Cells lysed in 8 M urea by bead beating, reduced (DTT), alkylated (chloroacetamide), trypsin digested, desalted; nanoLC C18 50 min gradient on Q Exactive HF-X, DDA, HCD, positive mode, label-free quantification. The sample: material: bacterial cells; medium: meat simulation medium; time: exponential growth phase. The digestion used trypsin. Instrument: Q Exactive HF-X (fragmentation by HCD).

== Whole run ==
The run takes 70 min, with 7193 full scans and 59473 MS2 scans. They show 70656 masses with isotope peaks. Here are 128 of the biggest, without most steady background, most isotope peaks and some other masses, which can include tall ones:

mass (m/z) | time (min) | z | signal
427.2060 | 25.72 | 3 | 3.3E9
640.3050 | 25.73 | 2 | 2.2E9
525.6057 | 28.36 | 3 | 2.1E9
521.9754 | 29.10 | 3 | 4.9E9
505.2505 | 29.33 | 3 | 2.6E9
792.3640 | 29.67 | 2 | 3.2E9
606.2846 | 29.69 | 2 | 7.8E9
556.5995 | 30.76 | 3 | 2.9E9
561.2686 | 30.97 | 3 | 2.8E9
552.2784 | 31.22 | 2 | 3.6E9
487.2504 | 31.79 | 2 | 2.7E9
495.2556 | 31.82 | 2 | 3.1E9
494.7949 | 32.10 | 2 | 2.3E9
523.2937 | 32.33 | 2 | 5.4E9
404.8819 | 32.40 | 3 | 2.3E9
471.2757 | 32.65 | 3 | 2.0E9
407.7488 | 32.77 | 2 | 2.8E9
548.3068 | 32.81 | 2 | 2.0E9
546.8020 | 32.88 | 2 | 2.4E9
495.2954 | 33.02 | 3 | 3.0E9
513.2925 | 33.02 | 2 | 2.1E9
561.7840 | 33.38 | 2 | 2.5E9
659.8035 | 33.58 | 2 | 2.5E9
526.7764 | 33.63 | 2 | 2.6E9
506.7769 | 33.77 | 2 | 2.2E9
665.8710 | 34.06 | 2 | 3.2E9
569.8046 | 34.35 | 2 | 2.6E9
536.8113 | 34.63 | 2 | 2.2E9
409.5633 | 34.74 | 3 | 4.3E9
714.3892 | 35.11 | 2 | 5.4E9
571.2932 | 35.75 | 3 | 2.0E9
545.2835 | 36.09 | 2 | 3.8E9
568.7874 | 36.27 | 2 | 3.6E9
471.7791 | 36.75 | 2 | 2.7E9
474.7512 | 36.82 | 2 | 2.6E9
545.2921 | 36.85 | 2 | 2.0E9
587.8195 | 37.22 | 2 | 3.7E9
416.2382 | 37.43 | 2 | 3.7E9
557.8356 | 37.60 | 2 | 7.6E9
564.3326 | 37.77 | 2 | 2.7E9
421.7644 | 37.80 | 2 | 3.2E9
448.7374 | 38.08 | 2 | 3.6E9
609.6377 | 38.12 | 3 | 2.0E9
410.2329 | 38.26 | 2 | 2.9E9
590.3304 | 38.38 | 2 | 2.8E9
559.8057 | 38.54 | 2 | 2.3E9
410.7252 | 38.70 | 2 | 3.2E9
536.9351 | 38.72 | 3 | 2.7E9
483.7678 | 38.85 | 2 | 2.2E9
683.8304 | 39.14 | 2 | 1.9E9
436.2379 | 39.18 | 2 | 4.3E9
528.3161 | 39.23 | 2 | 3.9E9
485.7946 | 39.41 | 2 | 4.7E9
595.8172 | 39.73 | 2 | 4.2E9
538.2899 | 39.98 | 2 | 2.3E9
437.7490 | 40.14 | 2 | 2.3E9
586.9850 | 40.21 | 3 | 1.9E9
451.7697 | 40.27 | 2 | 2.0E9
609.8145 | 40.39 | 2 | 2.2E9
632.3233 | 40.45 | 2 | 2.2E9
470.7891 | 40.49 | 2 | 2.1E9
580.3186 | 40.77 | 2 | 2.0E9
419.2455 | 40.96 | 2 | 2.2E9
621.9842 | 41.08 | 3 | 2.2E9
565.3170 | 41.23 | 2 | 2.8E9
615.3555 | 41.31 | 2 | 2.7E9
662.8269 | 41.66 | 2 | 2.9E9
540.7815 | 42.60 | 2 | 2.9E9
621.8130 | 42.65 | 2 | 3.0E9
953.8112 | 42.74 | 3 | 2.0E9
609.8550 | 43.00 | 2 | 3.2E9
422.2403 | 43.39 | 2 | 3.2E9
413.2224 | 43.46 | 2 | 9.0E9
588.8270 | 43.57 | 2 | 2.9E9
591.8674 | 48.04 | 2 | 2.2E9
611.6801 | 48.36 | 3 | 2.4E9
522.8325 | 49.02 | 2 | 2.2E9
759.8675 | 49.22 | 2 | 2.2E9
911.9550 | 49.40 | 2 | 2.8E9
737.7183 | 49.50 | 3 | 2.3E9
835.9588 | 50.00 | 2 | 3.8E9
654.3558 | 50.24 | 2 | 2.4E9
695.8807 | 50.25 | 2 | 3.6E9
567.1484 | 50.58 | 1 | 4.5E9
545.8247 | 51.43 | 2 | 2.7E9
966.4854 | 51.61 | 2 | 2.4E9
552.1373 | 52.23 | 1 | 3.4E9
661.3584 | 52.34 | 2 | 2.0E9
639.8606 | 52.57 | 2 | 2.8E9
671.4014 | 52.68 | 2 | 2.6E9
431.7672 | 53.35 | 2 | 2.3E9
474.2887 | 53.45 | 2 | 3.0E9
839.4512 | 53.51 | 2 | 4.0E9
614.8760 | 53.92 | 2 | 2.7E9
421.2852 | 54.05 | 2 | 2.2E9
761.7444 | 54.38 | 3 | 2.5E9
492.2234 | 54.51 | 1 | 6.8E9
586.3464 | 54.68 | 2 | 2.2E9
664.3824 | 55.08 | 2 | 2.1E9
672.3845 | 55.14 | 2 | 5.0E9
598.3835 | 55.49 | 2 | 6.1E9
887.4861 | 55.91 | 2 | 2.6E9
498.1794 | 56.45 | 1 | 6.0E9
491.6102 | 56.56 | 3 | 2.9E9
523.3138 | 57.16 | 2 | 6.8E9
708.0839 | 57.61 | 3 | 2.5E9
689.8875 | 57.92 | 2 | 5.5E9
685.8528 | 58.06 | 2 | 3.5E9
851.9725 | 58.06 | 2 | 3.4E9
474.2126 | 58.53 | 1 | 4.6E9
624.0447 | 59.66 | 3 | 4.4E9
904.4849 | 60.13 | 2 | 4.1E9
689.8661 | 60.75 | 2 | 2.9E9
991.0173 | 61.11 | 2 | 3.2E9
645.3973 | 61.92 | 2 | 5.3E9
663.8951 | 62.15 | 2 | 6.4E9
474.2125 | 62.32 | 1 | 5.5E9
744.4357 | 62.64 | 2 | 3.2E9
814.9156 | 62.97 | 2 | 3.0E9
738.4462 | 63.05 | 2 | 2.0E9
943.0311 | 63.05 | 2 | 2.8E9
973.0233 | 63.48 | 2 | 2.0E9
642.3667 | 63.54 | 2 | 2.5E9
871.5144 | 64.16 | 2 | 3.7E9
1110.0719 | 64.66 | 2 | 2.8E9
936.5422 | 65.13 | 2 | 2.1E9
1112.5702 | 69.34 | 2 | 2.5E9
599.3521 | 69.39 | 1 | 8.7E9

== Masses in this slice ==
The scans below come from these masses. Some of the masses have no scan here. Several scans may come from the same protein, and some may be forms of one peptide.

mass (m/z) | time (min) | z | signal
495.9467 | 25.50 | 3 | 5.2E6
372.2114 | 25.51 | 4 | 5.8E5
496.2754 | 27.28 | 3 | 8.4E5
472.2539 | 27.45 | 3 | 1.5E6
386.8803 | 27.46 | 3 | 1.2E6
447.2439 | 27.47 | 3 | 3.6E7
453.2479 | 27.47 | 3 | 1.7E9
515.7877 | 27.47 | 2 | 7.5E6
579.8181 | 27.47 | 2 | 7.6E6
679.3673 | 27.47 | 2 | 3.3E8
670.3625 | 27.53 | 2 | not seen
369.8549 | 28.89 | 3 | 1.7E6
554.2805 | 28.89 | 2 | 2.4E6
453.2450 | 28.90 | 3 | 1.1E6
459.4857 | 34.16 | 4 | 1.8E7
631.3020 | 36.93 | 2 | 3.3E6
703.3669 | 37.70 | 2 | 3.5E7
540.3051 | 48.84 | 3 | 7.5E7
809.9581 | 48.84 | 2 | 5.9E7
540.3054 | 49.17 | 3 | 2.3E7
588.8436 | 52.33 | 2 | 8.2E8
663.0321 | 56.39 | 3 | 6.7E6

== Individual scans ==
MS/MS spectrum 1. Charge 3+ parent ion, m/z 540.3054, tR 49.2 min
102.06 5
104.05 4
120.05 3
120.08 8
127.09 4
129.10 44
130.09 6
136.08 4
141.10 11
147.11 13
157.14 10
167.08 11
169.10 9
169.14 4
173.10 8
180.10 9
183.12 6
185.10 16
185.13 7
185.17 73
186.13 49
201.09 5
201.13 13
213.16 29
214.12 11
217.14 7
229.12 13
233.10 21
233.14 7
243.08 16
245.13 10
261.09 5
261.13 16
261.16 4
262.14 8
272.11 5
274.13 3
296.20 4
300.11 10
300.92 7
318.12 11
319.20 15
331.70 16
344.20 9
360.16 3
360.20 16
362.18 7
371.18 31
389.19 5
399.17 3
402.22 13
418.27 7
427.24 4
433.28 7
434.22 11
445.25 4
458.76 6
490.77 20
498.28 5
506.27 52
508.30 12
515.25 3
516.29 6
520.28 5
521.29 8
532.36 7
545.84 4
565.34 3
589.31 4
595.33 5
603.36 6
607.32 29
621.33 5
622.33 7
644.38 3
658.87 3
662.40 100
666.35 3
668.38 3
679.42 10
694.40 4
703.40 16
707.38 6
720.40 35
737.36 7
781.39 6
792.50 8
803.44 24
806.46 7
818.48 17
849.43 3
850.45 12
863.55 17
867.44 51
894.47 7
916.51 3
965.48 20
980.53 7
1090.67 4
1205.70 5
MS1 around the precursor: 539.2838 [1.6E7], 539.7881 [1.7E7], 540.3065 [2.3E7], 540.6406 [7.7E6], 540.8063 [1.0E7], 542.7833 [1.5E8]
Peak annotations: y1 = 147.11, y4 = 433.28, y4++ = 217.14, y5 = 532.36, y6 = 679.42, y7 = 792.50, y8 = 863.55, y11 = 1090.67, y11++ = 545.84, y12 = 1205.70, y12++ = 603.36, y14++ = 703.40, b2 = 214.12, y1-H2O = 129.10, y1-NH3 = 130.09, y6-NH3 = 662.40, y6-NH3++ = 331.70, y13-H2O++ = 658.87, y14-H2O++ = 694.40, a2 = 186.13, imm. E = 102.06, imm. F = 120.08
Match: NVAEDGGIALFVGTKK
Match confidence: confident, 99%
Source protein: Small ribosomal subunit protein uS2 (rpsB, A0A2R7ZZQ9)
Probable second peptide in the scan: VLM(ox)ITPFDK/2 at m/z 540.30, with b2 = 213.16, y2 = 262.14, b3 = 360.20, y4 = 506.27, y5 = 607.32, y6 = 720.40, y7 = 867.44

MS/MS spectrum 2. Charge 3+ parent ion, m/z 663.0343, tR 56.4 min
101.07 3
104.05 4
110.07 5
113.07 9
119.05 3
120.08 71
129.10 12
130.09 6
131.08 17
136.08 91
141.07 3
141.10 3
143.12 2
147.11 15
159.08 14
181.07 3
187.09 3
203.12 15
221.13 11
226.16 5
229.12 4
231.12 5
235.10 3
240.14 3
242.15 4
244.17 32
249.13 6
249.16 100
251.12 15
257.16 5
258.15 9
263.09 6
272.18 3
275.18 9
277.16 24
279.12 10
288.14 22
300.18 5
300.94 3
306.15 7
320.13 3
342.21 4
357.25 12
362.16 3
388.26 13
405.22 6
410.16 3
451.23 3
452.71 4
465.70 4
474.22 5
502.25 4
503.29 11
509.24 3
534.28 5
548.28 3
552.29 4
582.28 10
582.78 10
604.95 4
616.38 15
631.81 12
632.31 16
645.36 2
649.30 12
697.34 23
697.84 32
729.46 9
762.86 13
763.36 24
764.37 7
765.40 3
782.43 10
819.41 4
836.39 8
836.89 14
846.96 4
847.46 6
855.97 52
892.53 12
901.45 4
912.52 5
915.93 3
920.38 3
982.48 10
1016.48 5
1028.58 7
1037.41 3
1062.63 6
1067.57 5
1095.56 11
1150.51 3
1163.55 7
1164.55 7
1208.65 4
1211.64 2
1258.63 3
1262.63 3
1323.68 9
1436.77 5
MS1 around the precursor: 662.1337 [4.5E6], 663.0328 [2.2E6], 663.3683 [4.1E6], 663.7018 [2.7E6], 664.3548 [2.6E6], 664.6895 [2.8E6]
Peak annotations: y1 = 147.11, y2 = 275.18, y3 = 388.26, y4 = 503.29, y5 = 616.38, y6 = 729.46, y7 = 892.53, y9 = 1062.63, y13++ = 782.43, y14++ = 855.97, y15++ = 912.52, b2 = 277.16, b8 = 982.48, b9 = 1095.56, b9++ = 548.28, b10 = 1258.63, y1-H2O = 129.10, y1-NH3 = 130.09, y2-H2O = 257.16, y2-NH3 = 258.15, y5-NH3++ = 300.18, y14-H2O++ = 846.96, y14-NH3++ = 847.46, a2 = 249.16, a9 = 1067.57, internal-FT-CO = 221.13, internal-ID = 229.12, internal-LQ = 242.15, internal-FT = 249.13, internal-IID = 342.21, imm. Q = 101.07, imm. F = 120.08, imm. Y = 136.08
Match: YIFTERN(deam)GIYIIDLQK
Match confidence: fairly confident, 95%
Source protein: Small ribosomal subunit protein uS2 (rpsB, A0A2R7ZZQ9)

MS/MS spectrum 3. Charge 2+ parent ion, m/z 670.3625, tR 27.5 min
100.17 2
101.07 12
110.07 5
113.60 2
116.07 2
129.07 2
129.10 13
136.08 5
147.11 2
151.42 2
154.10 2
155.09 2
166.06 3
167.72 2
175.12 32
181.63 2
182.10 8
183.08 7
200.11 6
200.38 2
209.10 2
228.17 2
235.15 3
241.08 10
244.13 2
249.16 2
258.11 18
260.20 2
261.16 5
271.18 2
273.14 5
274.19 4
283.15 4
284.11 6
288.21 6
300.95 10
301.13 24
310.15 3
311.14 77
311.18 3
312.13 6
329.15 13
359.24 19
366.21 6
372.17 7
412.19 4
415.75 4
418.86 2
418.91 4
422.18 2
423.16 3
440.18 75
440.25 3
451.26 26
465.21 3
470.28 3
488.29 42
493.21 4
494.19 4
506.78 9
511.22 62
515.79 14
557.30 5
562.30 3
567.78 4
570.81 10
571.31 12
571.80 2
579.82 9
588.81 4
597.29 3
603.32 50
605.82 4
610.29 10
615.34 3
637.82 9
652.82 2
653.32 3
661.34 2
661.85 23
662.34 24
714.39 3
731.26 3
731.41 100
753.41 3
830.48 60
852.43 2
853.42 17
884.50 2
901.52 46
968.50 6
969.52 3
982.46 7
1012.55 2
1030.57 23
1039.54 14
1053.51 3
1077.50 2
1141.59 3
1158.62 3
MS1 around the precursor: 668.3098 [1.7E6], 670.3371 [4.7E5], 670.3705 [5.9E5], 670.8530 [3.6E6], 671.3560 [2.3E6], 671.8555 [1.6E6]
Peak annotations: no ion series assigned
Match: none found

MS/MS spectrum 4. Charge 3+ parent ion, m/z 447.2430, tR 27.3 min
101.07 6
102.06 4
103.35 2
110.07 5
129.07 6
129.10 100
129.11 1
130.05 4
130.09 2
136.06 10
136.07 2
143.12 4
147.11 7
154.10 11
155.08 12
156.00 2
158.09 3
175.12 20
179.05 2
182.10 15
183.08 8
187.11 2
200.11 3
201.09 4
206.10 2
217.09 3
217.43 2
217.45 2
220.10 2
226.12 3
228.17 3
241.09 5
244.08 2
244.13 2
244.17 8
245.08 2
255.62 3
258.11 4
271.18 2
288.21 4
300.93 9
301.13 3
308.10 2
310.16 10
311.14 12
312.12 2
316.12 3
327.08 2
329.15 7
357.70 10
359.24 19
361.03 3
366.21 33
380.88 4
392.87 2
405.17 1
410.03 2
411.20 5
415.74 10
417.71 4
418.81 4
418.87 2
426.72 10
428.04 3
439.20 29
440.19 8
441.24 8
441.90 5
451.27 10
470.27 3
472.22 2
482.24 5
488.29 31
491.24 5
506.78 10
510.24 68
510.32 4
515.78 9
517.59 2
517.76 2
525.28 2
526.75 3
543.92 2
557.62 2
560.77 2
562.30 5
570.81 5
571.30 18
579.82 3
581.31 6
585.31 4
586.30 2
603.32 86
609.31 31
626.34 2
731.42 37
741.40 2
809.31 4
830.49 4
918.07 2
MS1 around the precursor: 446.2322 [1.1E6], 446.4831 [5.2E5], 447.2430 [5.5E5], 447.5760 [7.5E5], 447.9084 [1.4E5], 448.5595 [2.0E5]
Peak annotations: y1 = 175.12, y2 = 288.21, y3 = 359.24, y4 = 488.29, y5 = 603.32, y6 = 731.42, y6++ = 366.21, y7 = 830.49, y7++ = 415.74, y8++ = 451.27, y9++ = 506.78, y10++ = 570.81, y10+++ = 380.88, b2 = 200.11, b4 = 439.20, b5 = 510.24, b6 = 609.31, b8++ = 426.72, b9++ = 491.24, y1-NH3 = 158.09, y2-NH3 = 271.18, y4-H2O = 470.27, y5-H2O = 585.31, y6-NH3++ = 357.70, y10-NH3++ = 562.30, b2-H2O = 182.10, b2-NH3 = 183.08, b3-H2O = 310.16, b3-NH3 = 311.14, b8-H2O++ = 417.71, b9-H2O++ = 482.24, b10-H2O++ = 517.76, a1 = 101.07, a4 = 411.20, a6 = 581.31, parent-H2O+++ = 441.24, internal-EA = 201.09, internal-DE-CO = 217.09, internal-VK = 228.17, internal-KD = 244.13, internal-DE = 245.08, internal-DEA = 316.12, imm. E = 102.06
Match: QAQE(-h2o)AVKDEAIR
Match confidence: fairly confident, 90%
Source protein: Small ribosomal subunit protein uS2 (rpsB, A0A2R7ZZQ9)

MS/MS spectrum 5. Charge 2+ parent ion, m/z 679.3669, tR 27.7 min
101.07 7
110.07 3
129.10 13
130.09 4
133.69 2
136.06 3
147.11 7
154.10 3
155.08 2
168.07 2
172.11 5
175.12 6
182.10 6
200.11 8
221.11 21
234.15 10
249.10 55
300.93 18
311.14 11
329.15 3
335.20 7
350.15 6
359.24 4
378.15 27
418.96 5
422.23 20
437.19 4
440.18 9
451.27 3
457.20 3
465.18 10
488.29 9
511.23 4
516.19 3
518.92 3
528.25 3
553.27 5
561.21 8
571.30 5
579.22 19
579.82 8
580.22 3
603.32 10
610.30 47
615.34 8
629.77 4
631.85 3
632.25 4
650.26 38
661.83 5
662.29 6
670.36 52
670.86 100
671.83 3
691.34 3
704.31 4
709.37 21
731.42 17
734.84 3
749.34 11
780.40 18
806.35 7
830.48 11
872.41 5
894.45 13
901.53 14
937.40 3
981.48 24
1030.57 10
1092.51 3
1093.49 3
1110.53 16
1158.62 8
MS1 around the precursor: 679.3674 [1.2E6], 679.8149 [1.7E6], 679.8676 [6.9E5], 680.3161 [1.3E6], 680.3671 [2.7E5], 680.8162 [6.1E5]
Against scan 4, the neutral mass is about 18.01 Da heavier. Shared peaks include scan 4's b2, y1, y3, y4, y5, y6, y7 and y8++. Moved by the same mass, divided by the ion's charge: that scan's b4 to 457.20, b5 to 528.25, y10++ to 579.82.
Peak annotations: y1 = 175.12, y3 = 359.24, y4 = 488.29, y5 = 603.32, y6 = 731.42, y7 = 830.48, y8 = 901.53, y8++ = 451.27, y9 = 1030.57, y10 = 1158.62, y10++ = 579.82, y11++ = 615.34, b2 = 200.11, b4 = 457.20, b5 = 528.25, y10-NH3++ = 571.30, b2-H2O = 182.10, b3-NH3 = 311.14, b4-NH3 = 440.18, b5-NH3 = 511.23, b6-NH3 = 610.30, b9-H2O = 981.48, a1 = 101.07, a2 = 172.11, parent-H2O++ = 670.36, parent-NH3++ = 670.86, internal-AQE = 329.15
Match: QAQEAVKDEAIR
Match confidence: confident, 99%
Source protein: Small ribosomal subunit protein uS2 (rpsB, A0A2R7ZZQ9)

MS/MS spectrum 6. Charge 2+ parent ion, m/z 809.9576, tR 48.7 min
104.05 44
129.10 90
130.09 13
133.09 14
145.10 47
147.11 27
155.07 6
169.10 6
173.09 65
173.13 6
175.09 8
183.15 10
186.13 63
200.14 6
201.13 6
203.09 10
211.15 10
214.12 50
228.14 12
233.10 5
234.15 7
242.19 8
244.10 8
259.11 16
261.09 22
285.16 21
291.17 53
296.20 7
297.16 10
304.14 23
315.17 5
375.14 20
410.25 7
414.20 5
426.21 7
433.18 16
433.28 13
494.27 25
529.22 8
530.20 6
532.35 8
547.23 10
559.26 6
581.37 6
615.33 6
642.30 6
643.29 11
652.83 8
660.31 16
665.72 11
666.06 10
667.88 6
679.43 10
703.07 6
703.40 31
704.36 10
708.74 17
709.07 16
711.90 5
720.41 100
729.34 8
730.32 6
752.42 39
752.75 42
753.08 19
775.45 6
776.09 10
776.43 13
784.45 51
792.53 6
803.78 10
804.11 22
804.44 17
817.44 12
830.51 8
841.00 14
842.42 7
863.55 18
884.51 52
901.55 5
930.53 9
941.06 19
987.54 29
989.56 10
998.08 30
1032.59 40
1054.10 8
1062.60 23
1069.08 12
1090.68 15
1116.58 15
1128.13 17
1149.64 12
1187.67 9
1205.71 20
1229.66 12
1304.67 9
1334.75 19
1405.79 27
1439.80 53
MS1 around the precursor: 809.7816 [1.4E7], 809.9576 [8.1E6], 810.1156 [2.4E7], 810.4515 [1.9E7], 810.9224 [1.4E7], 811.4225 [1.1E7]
Same neutral mass as scan 1, at another charge and at about the same time. The peaks in common include that scan's y1, y4, y5, y6, y8, y11, y12 and y14++.
Peak annotations: y1 = 147.11, y4 = 433.28, y5 = 532.35, y6 = 679.43, y8 = 863.55, y11 = 1090.68, y12 = 1205.71, y13 = 1334.75, y13++ = 667.88, y14 = 1405.79, y14++ = 703.40, b2 = 214.12, b3 = 285.16, b4 = 414.20, y1-H2O = 129.10, y1-NH3 = 130.09, a2 = 186.13
Match: NVAEDGGIALFVGTKK
Match confidence: confident, 99%
Source protein: Small ribosomal subunit protein uS2 (rpsB, A0A2R7ZZQ9)

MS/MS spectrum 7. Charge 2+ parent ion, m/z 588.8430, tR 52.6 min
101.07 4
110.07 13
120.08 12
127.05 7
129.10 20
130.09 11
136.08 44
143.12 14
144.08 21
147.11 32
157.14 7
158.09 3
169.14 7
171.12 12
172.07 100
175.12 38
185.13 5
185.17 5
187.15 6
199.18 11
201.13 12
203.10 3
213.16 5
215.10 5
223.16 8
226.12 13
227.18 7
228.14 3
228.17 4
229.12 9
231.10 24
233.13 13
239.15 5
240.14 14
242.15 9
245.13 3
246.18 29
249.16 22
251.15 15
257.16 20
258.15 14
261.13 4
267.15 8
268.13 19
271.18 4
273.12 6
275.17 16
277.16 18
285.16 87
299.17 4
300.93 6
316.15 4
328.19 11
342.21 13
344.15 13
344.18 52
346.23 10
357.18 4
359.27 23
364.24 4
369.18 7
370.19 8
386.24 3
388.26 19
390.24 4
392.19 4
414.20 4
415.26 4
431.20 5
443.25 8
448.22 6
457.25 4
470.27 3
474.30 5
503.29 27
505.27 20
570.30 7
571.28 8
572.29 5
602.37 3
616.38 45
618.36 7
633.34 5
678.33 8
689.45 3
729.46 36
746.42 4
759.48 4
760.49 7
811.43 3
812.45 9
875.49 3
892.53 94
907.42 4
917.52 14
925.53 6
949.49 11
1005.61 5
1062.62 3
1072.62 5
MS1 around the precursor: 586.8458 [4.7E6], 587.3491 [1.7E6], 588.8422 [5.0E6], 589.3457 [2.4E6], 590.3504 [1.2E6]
Relative to scan 2, this peptide measures about 810.41 Da lighter. Recurring here: that scan's y1, y2, y3, y4, y5, y6 and y7. Moved by the same mass: that scan's b9 to 285.16 (b3 here), b10 to 448.22 (b4 here).
Peak annotations: y1 = 147.11, y2 = 275.17, y3 = 388.26, y4 = 503.29, y5 = 616.38, y6 = 729.46, y7 = 892.53, y8 = 1005.61, b2 = 172.07, b3 = 285.16, b4 = 448.22, y1-H2O = 129.10, y1-NH3 = 130.09, y2-NH3 = 258.15, b3-H2O = 267.15, b3-NH3 = 268.13, b4-NH3 = 431.20, a2 = 144.08, a3 = 257.16, internal-GI-CO = 143.12, internal-GI = 171.12, internal-II-CO = 199.18, internal-ID-CO = 201.13, internal-II = 227.18, internal-ID = 229.12, internal-LQ = 242.15, internal-IY-CO = 249.16, internal-IY = 277.16, internal-IID = 342.21, internal-DLQ = 357.18, internal-IYI = 390.24, internal-IDLQ = 470.27, internal-YIID = 505.27, imm. Q = 101.07, imm. Y = 136.08
Match: NGIYIIDLQK
Match confidence: confident, 99%
Source protein: Small ribosomal subunit protein uS2 (rpsB, A0A2R7ZZQ9)

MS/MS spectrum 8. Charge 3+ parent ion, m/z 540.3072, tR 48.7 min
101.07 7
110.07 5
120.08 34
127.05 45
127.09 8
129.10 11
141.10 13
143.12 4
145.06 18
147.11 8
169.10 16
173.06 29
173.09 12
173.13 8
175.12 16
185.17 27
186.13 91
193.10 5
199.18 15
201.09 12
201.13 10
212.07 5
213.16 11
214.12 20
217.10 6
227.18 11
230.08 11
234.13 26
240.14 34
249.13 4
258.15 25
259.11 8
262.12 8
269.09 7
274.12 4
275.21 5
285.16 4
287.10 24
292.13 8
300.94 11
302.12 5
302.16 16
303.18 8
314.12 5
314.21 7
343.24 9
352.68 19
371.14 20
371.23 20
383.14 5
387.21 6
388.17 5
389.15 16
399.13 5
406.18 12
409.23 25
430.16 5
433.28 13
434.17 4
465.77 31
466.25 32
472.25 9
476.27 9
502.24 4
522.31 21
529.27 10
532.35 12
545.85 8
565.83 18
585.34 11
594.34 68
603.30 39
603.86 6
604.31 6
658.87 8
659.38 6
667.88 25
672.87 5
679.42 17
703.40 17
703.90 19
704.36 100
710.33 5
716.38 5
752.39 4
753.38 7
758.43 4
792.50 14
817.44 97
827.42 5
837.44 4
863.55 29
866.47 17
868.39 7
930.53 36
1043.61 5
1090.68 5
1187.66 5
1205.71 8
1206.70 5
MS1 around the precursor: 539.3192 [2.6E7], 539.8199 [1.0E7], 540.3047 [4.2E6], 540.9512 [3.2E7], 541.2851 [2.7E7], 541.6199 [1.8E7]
The same neutral mass as scan 6, in a different charge state and at about the same time. Shared peaks include that scan's y4, y5, y6, y8, y11, y12, y13++ and y14++.
Peak annotations: y1 = 147.11, y2 = 275.21, y4 = 433.28, y5 = 532.35, y6 = 679.42, y7 = 792.50, y8 = 863.55, y11 = 1090.68, y11++ = 545.85, y12 = 1205.71, y13++ = 667.88, y14++ = 703.40, b2 = 214.12, b3 = 285.16, y1-H2O = 129.10, y13-H2O++ = 658.87, a2 = 186.13, internal-DGG = 230.08, internal-VGT-H2O = 240.14, internal-VGT = 258.15, imm. F = 120.08, y14++ isotope = 703.90
Match: NVAEDGGIALFVGTKK
Match confidence: confident, 99%
Source protein: Small ribosomal subunit protein uS2 (rpsB, A0A2R7ZZQ9)
Probable second peptide in the scan: GDNFGSLIITHYQR/3 at m/z 540.95, with b2 = 173.06, y1 = 175.12, b3 = 287.10, y2 = 303.18, b4 = 434.17, y3 = 466.25, y5 = 704.36, y6 = 817.44, y7 = 930.53, y8 = 1043.61, y10 = 1187.66

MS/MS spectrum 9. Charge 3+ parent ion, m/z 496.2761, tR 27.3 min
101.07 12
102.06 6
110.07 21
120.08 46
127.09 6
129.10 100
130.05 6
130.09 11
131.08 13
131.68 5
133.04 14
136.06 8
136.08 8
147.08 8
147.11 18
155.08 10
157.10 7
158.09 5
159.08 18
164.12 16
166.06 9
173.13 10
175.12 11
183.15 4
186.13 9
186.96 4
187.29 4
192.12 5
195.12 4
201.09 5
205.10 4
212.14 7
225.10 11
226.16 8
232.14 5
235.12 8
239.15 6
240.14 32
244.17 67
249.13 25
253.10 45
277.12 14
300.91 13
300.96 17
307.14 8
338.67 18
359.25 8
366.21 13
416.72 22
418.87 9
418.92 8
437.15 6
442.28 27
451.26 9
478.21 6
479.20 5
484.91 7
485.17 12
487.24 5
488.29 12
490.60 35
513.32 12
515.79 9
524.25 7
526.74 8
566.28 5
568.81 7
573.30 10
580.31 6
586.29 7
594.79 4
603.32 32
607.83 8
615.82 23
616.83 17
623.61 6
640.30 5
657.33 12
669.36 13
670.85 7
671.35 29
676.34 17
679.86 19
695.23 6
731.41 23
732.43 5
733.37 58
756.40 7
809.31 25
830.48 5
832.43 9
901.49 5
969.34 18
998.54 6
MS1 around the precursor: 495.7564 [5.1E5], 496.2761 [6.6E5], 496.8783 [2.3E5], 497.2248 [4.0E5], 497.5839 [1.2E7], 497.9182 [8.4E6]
Compared with scan 5, the neutral mass is about 129.09 Da heavier. Shared peaks include scan 5's y1, y3, y4, y5, y6, y7 and y8++. Moved by the same mass: that scan's b4 to 586.29 (b5 here), b5 to 657.33 (b6 here).
Peak annotations: y1 = 175.12, y3 = 359.25, y4 = 488.29, y5 = 603.32, y6 = 731.41, y6++ = 366.21, y7 = 830.48, y8++ = 451.26, y9++ = 515.79, y10++ = 580.31, y11++ = 615.82, y12++ = 679.86, b5 = 586.29, b6 = 657.33, b7 = 756.40, y1-NH3 = 158.09, y12-H2O++ = 670.85, y12-NH3++ = 671.35, b2-H2O = 239.15, b2-NH3 = 240.14, b6-NH3 = 640.30, parent-NH3+++ = 490.60, imm. Q = 101.07, imm. E = 102.06
Match: KQAQ(deam)EAVKDEAIR
Match confidence: confident, 98%
Source protein: Small ribosomal subunit protein uS2 (rpsB, A0A2R7ZZQ9)

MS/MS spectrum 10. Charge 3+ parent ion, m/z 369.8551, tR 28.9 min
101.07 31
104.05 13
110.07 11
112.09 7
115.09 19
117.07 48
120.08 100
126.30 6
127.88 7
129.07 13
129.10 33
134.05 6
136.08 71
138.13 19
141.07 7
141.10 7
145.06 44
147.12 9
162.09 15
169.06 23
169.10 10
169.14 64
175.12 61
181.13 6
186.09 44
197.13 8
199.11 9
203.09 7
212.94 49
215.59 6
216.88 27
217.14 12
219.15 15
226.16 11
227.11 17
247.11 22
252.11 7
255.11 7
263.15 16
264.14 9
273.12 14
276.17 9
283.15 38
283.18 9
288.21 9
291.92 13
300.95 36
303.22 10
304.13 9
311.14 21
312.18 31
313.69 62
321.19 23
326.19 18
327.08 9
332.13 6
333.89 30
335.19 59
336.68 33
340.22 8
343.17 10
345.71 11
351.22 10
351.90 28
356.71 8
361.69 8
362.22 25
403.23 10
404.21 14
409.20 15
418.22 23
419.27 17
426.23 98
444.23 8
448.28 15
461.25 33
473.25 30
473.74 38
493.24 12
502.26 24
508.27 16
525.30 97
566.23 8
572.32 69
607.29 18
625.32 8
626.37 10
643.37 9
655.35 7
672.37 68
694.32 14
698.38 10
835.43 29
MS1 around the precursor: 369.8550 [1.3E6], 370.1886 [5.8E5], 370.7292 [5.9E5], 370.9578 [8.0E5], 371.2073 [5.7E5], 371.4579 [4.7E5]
Peak annotations: y1 = 175.12, y2 = 312.18, y3 = 426.23, y4 = 525.30, y4++ = 263.15, y5 = 672.37, y5++ = 336.68, y6 = 835.43, y6++ = 418.22, b2 = 145.06, b3 = 273.12, y3-NH3 = 409.20, y4-NH3 = 508.27, y7-NH3++ = 473.74, b3-H2O = 255.11, b5-NH3 = 566.23, a2 = 117.07, imm. Q = 101.07, imm. H = 110.07, imm. R-NH3 = 112.09, imm. F = 120.08, imm. Y = 136.08
Match: SGQYFVNHR
Match confidence: confident, 99%
Source protein: Small ribosomal subunit protein uS2 (rpsB, A0A2R7ZZQ9)

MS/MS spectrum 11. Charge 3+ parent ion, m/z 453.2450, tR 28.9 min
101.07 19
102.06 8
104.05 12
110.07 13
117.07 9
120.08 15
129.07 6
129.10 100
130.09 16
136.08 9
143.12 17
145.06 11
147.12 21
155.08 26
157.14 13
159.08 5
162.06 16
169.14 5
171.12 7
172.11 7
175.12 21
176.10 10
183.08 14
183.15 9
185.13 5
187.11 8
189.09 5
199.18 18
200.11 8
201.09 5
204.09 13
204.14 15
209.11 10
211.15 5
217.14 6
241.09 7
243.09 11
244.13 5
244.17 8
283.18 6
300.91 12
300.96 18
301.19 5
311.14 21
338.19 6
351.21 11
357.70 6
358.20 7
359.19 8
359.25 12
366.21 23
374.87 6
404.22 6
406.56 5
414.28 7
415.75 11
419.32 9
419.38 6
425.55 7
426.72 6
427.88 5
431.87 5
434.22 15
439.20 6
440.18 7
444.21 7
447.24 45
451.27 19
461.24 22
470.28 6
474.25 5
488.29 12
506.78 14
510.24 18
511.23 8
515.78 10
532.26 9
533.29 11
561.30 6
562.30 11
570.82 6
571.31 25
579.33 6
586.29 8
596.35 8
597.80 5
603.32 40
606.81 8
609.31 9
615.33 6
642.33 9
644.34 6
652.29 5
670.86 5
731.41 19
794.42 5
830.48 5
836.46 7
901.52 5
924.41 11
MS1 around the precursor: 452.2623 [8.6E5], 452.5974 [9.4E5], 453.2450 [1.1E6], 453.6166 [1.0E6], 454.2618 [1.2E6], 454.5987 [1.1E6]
The same neutral mass as scan 5, at another charge. The peaks in common include scan 5's y3, y4, y5, y6, y7, y8, y8++ and y11++.
Peak annotations: y1 = 175.12, y3 = 359.25, y4 = 488.29, y5 = 603.32, y6 = 731.41, y6++ = 366.21, y7 = 830.48, y7++ = 415.75, y8 = 901.52, y8++ = 451.27, y9++ = 515.78, y11++ = 615.33, b2 = 200.11, y4-H2O = 470.28, y5-NH3 = 586.29, y6-NH3++ = 357.70, y9-H2O++ = 506.78, y10-H2O++ = 570.82, y10-NH3++ = 571.31, b2-NH3 = 183.08, b3-NH3 = 311.14, b4-H2O = 439.20, b4-NH3 = 440.18, b5-H2O = 510.24, b6-H2O = 609.31, b8-H2O++ = 426.72, a1 = 101.07, a2 = 172.11, parent-H2O+++ = 447.24, internal-KDEA = 444.21, imm. E = 102.06
Match: QAQEAVKDEAIR
Match confidence: confident, 99%
Source protein: Small ribosomal subunit protein uS2 (rpsB, A0A2R7ZZQ9)

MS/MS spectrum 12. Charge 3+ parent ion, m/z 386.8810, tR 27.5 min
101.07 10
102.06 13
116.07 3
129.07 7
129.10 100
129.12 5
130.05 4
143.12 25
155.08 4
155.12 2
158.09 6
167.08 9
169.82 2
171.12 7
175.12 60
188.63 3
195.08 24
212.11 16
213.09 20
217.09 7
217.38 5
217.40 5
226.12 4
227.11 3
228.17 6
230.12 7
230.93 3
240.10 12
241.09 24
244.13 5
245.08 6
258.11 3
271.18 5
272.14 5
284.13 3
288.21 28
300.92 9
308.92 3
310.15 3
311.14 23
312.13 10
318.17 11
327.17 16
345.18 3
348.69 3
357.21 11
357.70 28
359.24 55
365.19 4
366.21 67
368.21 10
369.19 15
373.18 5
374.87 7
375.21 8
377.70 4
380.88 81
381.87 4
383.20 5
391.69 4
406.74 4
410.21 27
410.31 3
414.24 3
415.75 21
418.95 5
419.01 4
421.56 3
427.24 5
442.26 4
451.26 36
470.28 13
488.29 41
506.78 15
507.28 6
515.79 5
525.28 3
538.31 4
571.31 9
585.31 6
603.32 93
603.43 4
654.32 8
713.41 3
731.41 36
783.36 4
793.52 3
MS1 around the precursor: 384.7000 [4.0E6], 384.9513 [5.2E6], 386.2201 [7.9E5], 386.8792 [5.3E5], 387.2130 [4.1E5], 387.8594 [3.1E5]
Against scan 11, this peptide measures about 199.09 Da lighter. The peaks in common include that scan's y3, y4, y5, y6, y6++, y7++, y8++ and y9++.
Peak annotations: y1 = 175.12, y2 = 288.21, y3 = 359.24, y4 = 488.29, y5 = 603.32, y6 = 731.41, y6++ = 366.21, y7++ = 415.75, y8++ = 451.26, y9++ = 515.79, b2 = 258.11, y1-NH3 = 158.09, y2-NH3 = 271.18, y4-H2O = 470.28, y5-H2O = 585.31, y6-H2O++ = 357.21, y6-NH3++ = 357.70, y7-H2O++ = 406.74, y8-H2O++ = 442.26, y9-H2O++ = 506.78, b2-H2O = 240.10, b2-NH3 = 241.09, b3-H2O = 311.14, b3-NH3 = 312.13, b4-H2O = 410.21, b5-H2O = 538.31, b6-NH3 = 654.32, b6-H2O++ = 327.17, b7-NH3 = 783.36, b7-H2O++ = 391.69, a1 = 101.07, a2 = 230.12, parent-H2O+++ = 380.88, internal-AV-CO = 143.12, internal-AV = 171.12, internal-DE-CO = 217.09, internal-VK = 228.17, internal-KD = 244.13, internal-DE = 245.08, internal-KDE = 373.18, internal-AVKD = 414.24, imm. E = 102.06, imm. R = 129.12
Match: QEAVKDEAIR
Match confidence: confident, 99%
Source protein: Small ribosomal subunit protein uS2 (rpsB, A0A2R7ZZQ9)

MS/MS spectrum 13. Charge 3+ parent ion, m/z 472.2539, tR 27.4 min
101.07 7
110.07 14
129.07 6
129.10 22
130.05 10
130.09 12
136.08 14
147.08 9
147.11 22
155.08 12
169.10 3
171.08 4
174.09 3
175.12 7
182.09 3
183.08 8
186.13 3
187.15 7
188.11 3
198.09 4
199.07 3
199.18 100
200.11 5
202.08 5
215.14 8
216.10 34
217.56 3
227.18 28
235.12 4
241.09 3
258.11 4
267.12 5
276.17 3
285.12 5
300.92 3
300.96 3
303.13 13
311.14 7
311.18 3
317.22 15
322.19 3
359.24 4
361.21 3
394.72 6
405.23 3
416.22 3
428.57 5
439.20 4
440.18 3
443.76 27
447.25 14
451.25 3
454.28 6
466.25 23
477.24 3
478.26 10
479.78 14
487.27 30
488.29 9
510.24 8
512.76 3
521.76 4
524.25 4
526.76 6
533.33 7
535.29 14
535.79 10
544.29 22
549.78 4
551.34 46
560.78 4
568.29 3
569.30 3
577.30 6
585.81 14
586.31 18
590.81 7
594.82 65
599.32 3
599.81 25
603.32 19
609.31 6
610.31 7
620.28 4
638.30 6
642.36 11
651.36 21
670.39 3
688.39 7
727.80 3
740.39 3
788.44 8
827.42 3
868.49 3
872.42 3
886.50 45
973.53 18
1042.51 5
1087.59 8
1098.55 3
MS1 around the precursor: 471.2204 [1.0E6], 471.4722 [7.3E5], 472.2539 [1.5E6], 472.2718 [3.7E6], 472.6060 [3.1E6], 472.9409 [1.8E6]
Relative to scan 5, this peptide measures about 57.02 Da heavier. Shared peaks include scan 5's b2, y1, y3, y4 and y5. Moved by the same mass, divided by the ion's charge: that scan's y6 to 788.44, y8++ to 479.78, y9 to 1087.59.
Peak annotations: y1 = 175.12, y3 = 359.24, y4 = 488.29, y5 = 603.32, y6 = 788.44, y6++ = 394.72, y8++ = 479.78, y9 = 1087.59, y9++ = 544.29, b2 = 200.11, y9-H2O++ = 535.29, y9-NH3++ = 535.79, y10-H2O++ = 599.32, y10-NH3++ = 599.81, b2-H2O = 182.09, b2-NH3 = 183.08, b3-NH3 = 311.14, b4-H2O = 439.20, b4-NH3 = 440.18, b5-H2O = 510.24, b6-H2O = 609.31, a1 = 101.07, parent-H2O+++ = 466.25
Match: QAQEAVK(cam)DEAIR
Match confidence: fairly confident, 90%
Source protein: Small ribosomal subunit protein uS2 (rpsB, A0A2R7ZZQ9)

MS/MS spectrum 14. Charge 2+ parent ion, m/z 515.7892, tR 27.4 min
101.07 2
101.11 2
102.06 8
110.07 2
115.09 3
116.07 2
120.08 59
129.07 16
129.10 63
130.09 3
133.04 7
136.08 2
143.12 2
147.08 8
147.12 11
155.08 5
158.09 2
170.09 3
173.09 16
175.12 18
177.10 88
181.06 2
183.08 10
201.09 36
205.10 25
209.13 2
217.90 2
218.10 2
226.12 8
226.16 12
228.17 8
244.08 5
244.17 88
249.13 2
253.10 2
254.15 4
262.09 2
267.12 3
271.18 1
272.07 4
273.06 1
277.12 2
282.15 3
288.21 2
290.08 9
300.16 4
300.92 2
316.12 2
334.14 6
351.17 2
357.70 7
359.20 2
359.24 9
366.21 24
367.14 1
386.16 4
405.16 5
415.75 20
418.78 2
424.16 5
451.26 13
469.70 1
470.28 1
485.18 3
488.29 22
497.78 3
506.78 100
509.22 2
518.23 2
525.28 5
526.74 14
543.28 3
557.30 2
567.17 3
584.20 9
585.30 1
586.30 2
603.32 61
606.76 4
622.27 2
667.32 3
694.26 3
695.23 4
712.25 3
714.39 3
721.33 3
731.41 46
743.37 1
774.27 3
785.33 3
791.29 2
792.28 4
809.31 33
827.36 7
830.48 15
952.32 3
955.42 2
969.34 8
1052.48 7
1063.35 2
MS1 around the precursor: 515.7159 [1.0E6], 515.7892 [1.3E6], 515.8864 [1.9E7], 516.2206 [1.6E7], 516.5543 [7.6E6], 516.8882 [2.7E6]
Compared with scan 12, the neutral mass is about 128.06 Da lighter. The two peak together, so the shorter may have broken off the longer in the ion source. Shared peaks include scan 12's y2, y3, y4, y5, y6, y6++, y7++ and y8++.
Peak annotations: y1 = 175.12, y2 = 288.21, y3 = 359.24, y4 = 488.29, y5 = 603.32, y6 = 731.41, y6++ = 366.21, y7 = 830.48, y7++ = 415.75, y8++ = 451.26, b2 = 201.09, b3 = 300.16, b5 = 543.28, b7 = 743.37, y1-NH3 = 158.09, y2-NH3 = 271.18, y4-H2O = 470.28, y5-H2O = 585.30, y5-NH3 = 586.30, y6-NH3 = 714.39, y6-NH3++ = 357.70, b2-H2O = 183.08, b3-H2O = 282.15, b5-H2O = 525.28, a1 = 102.06, a2 = 173.09, parent-H2O++ = 506.78, internal-VK = 228.17, internal-DEA = 316.12, imm. K = 101.11
Match: EAVKDEAIR
Match confidence: confident, 99%
Source protein: Small ribosomal subunit protein uS2 (rpsB, A0A2R7ZZQ9)

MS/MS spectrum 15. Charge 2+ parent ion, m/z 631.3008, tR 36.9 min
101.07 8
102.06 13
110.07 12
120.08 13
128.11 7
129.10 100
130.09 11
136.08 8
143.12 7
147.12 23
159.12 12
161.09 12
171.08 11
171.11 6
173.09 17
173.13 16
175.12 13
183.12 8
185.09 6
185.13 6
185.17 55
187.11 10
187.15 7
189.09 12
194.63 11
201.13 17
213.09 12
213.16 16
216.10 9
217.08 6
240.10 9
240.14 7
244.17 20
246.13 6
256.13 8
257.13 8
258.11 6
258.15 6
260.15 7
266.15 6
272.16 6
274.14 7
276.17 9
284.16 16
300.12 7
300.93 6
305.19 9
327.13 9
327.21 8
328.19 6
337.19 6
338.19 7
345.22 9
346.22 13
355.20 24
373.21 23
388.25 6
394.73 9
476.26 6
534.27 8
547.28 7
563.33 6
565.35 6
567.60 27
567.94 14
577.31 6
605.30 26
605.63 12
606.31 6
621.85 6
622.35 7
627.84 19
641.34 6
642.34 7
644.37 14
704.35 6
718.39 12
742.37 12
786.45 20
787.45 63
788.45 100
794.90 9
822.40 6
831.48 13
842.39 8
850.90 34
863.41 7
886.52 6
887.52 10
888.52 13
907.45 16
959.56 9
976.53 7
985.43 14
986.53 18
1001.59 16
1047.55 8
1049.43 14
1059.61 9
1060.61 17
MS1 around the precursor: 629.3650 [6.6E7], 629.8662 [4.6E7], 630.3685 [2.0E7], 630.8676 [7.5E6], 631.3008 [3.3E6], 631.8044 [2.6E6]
Peak annotations: y1 = 147.12, y8 = 1049.43, b2 = 213.16, b3 = 328.19, y1-NH3 = 130.09, a2 = 185.17, imm. Y = 136.08
Match: LVDEAYNYM(ox)K
Match confidence: fairly confident, 90%
Source protein: Small ribosomal subunit protein uS2 (rpsB, A0A2R7ZZQ9)

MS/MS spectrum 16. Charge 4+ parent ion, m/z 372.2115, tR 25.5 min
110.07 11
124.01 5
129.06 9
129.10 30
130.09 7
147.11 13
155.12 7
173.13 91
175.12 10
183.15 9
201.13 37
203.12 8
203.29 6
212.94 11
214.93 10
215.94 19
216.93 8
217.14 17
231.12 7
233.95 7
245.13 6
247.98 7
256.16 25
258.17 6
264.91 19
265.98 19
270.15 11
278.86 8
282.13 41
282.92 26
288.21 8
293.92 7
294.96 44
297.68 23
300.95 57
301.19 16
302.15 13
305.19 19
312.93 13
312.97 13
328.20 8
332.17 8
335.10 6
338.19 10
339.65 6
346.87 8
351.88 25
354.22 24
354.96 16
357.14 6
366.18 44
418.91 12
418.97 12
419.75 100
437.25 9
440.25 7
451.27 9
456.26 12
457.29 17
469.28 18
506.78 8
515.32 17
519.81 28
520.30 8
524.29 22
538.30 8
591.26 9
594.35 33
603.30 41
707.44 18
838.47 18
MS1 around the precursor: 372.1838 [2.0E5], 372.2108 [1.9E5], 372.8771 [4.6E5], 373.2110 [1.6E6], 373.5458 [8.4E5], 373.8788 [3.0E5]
Against scan 5, the neutral mass is about 128.10 Da heavier. The peaks in common include that scan's y1 and y8++. Shifted by that mass: that scan's b2 to 328.20 (b3 here).
Peak annotations: y1 = 175.12, y2 = 288.21, y8++ = 451.27, b3 = 328.20, b4 = 456.26, y9-H2O++ = 506.78
Match: KQAQEAVKDEAIR
Match confidence: fairly confident, 90%
Source protein: Small ribosomal subunit protein uS2 (rpsB, A0A2R7ZZQ9)

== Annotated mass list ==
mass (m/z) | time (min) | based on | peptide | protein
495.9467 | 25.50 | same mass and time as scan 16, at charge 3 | KQAQEAVKDEAIR | rpsB
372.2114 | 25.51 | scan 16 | KQAQEAVKDEAIR | rpsB
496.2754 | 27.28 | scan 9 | KQAQ(deam)EAVKDEAIR | rpsB
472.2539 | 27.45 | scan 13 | QAQEAVK(cam)DEAIR | rpsB
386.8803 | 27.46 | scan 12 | QEAVKDEAIR | rpsB
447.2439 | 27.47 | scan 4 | QAQE(-h2o)AVKDEAIR | rpsB
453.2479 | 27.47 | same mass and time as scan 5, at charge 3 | QAQEAVKDEAIR | rpsB
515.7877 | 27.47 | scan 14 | EAVKDEAIR | rpsB
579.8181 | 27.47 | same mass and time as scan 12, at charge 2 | QEAVKDEAIR | rpsB
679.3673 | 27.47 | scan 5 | QAQEAVKDEAIR | rpsB
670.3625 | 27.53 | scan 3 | no label | -
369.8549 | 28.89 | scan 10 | SGQYFVNHR | rpsB
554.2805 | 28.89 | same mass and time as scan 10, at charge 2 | SGQYFVNHR | rpsB
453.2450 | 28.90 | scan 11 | QAQEAVKDEAIR | rpsB
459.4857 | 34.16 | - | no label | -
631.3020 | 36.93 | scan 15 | LVDEAYNYM(ox)K | rpsB
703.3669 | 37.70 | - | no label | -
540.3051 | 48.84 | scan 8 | NVAEDGGIALFVGTKK | rpsB
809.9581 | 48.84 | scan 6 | NVAEDGGIALFVGTKK | rpsB
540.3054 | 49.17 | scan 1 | NVAEDGGIALFVGTKK | rpsB
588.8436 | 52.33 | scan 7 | NGIYIIDLQK | rpsB
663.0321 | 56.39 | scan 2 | YIFTERN(deam)GIYIIDLQK | rpsB

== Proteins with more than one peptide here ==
- Scans 1, 2, 4, 5, 6, 7, 8, 9, 10, 11, 12, 13, 14, 15 and 16: 9 peptides of Small ribosomal subunit protein uS2 (rpsB, A0A2R7ZZQ9). These scans cover residues 30-45 and 49-95 of its 263 residues.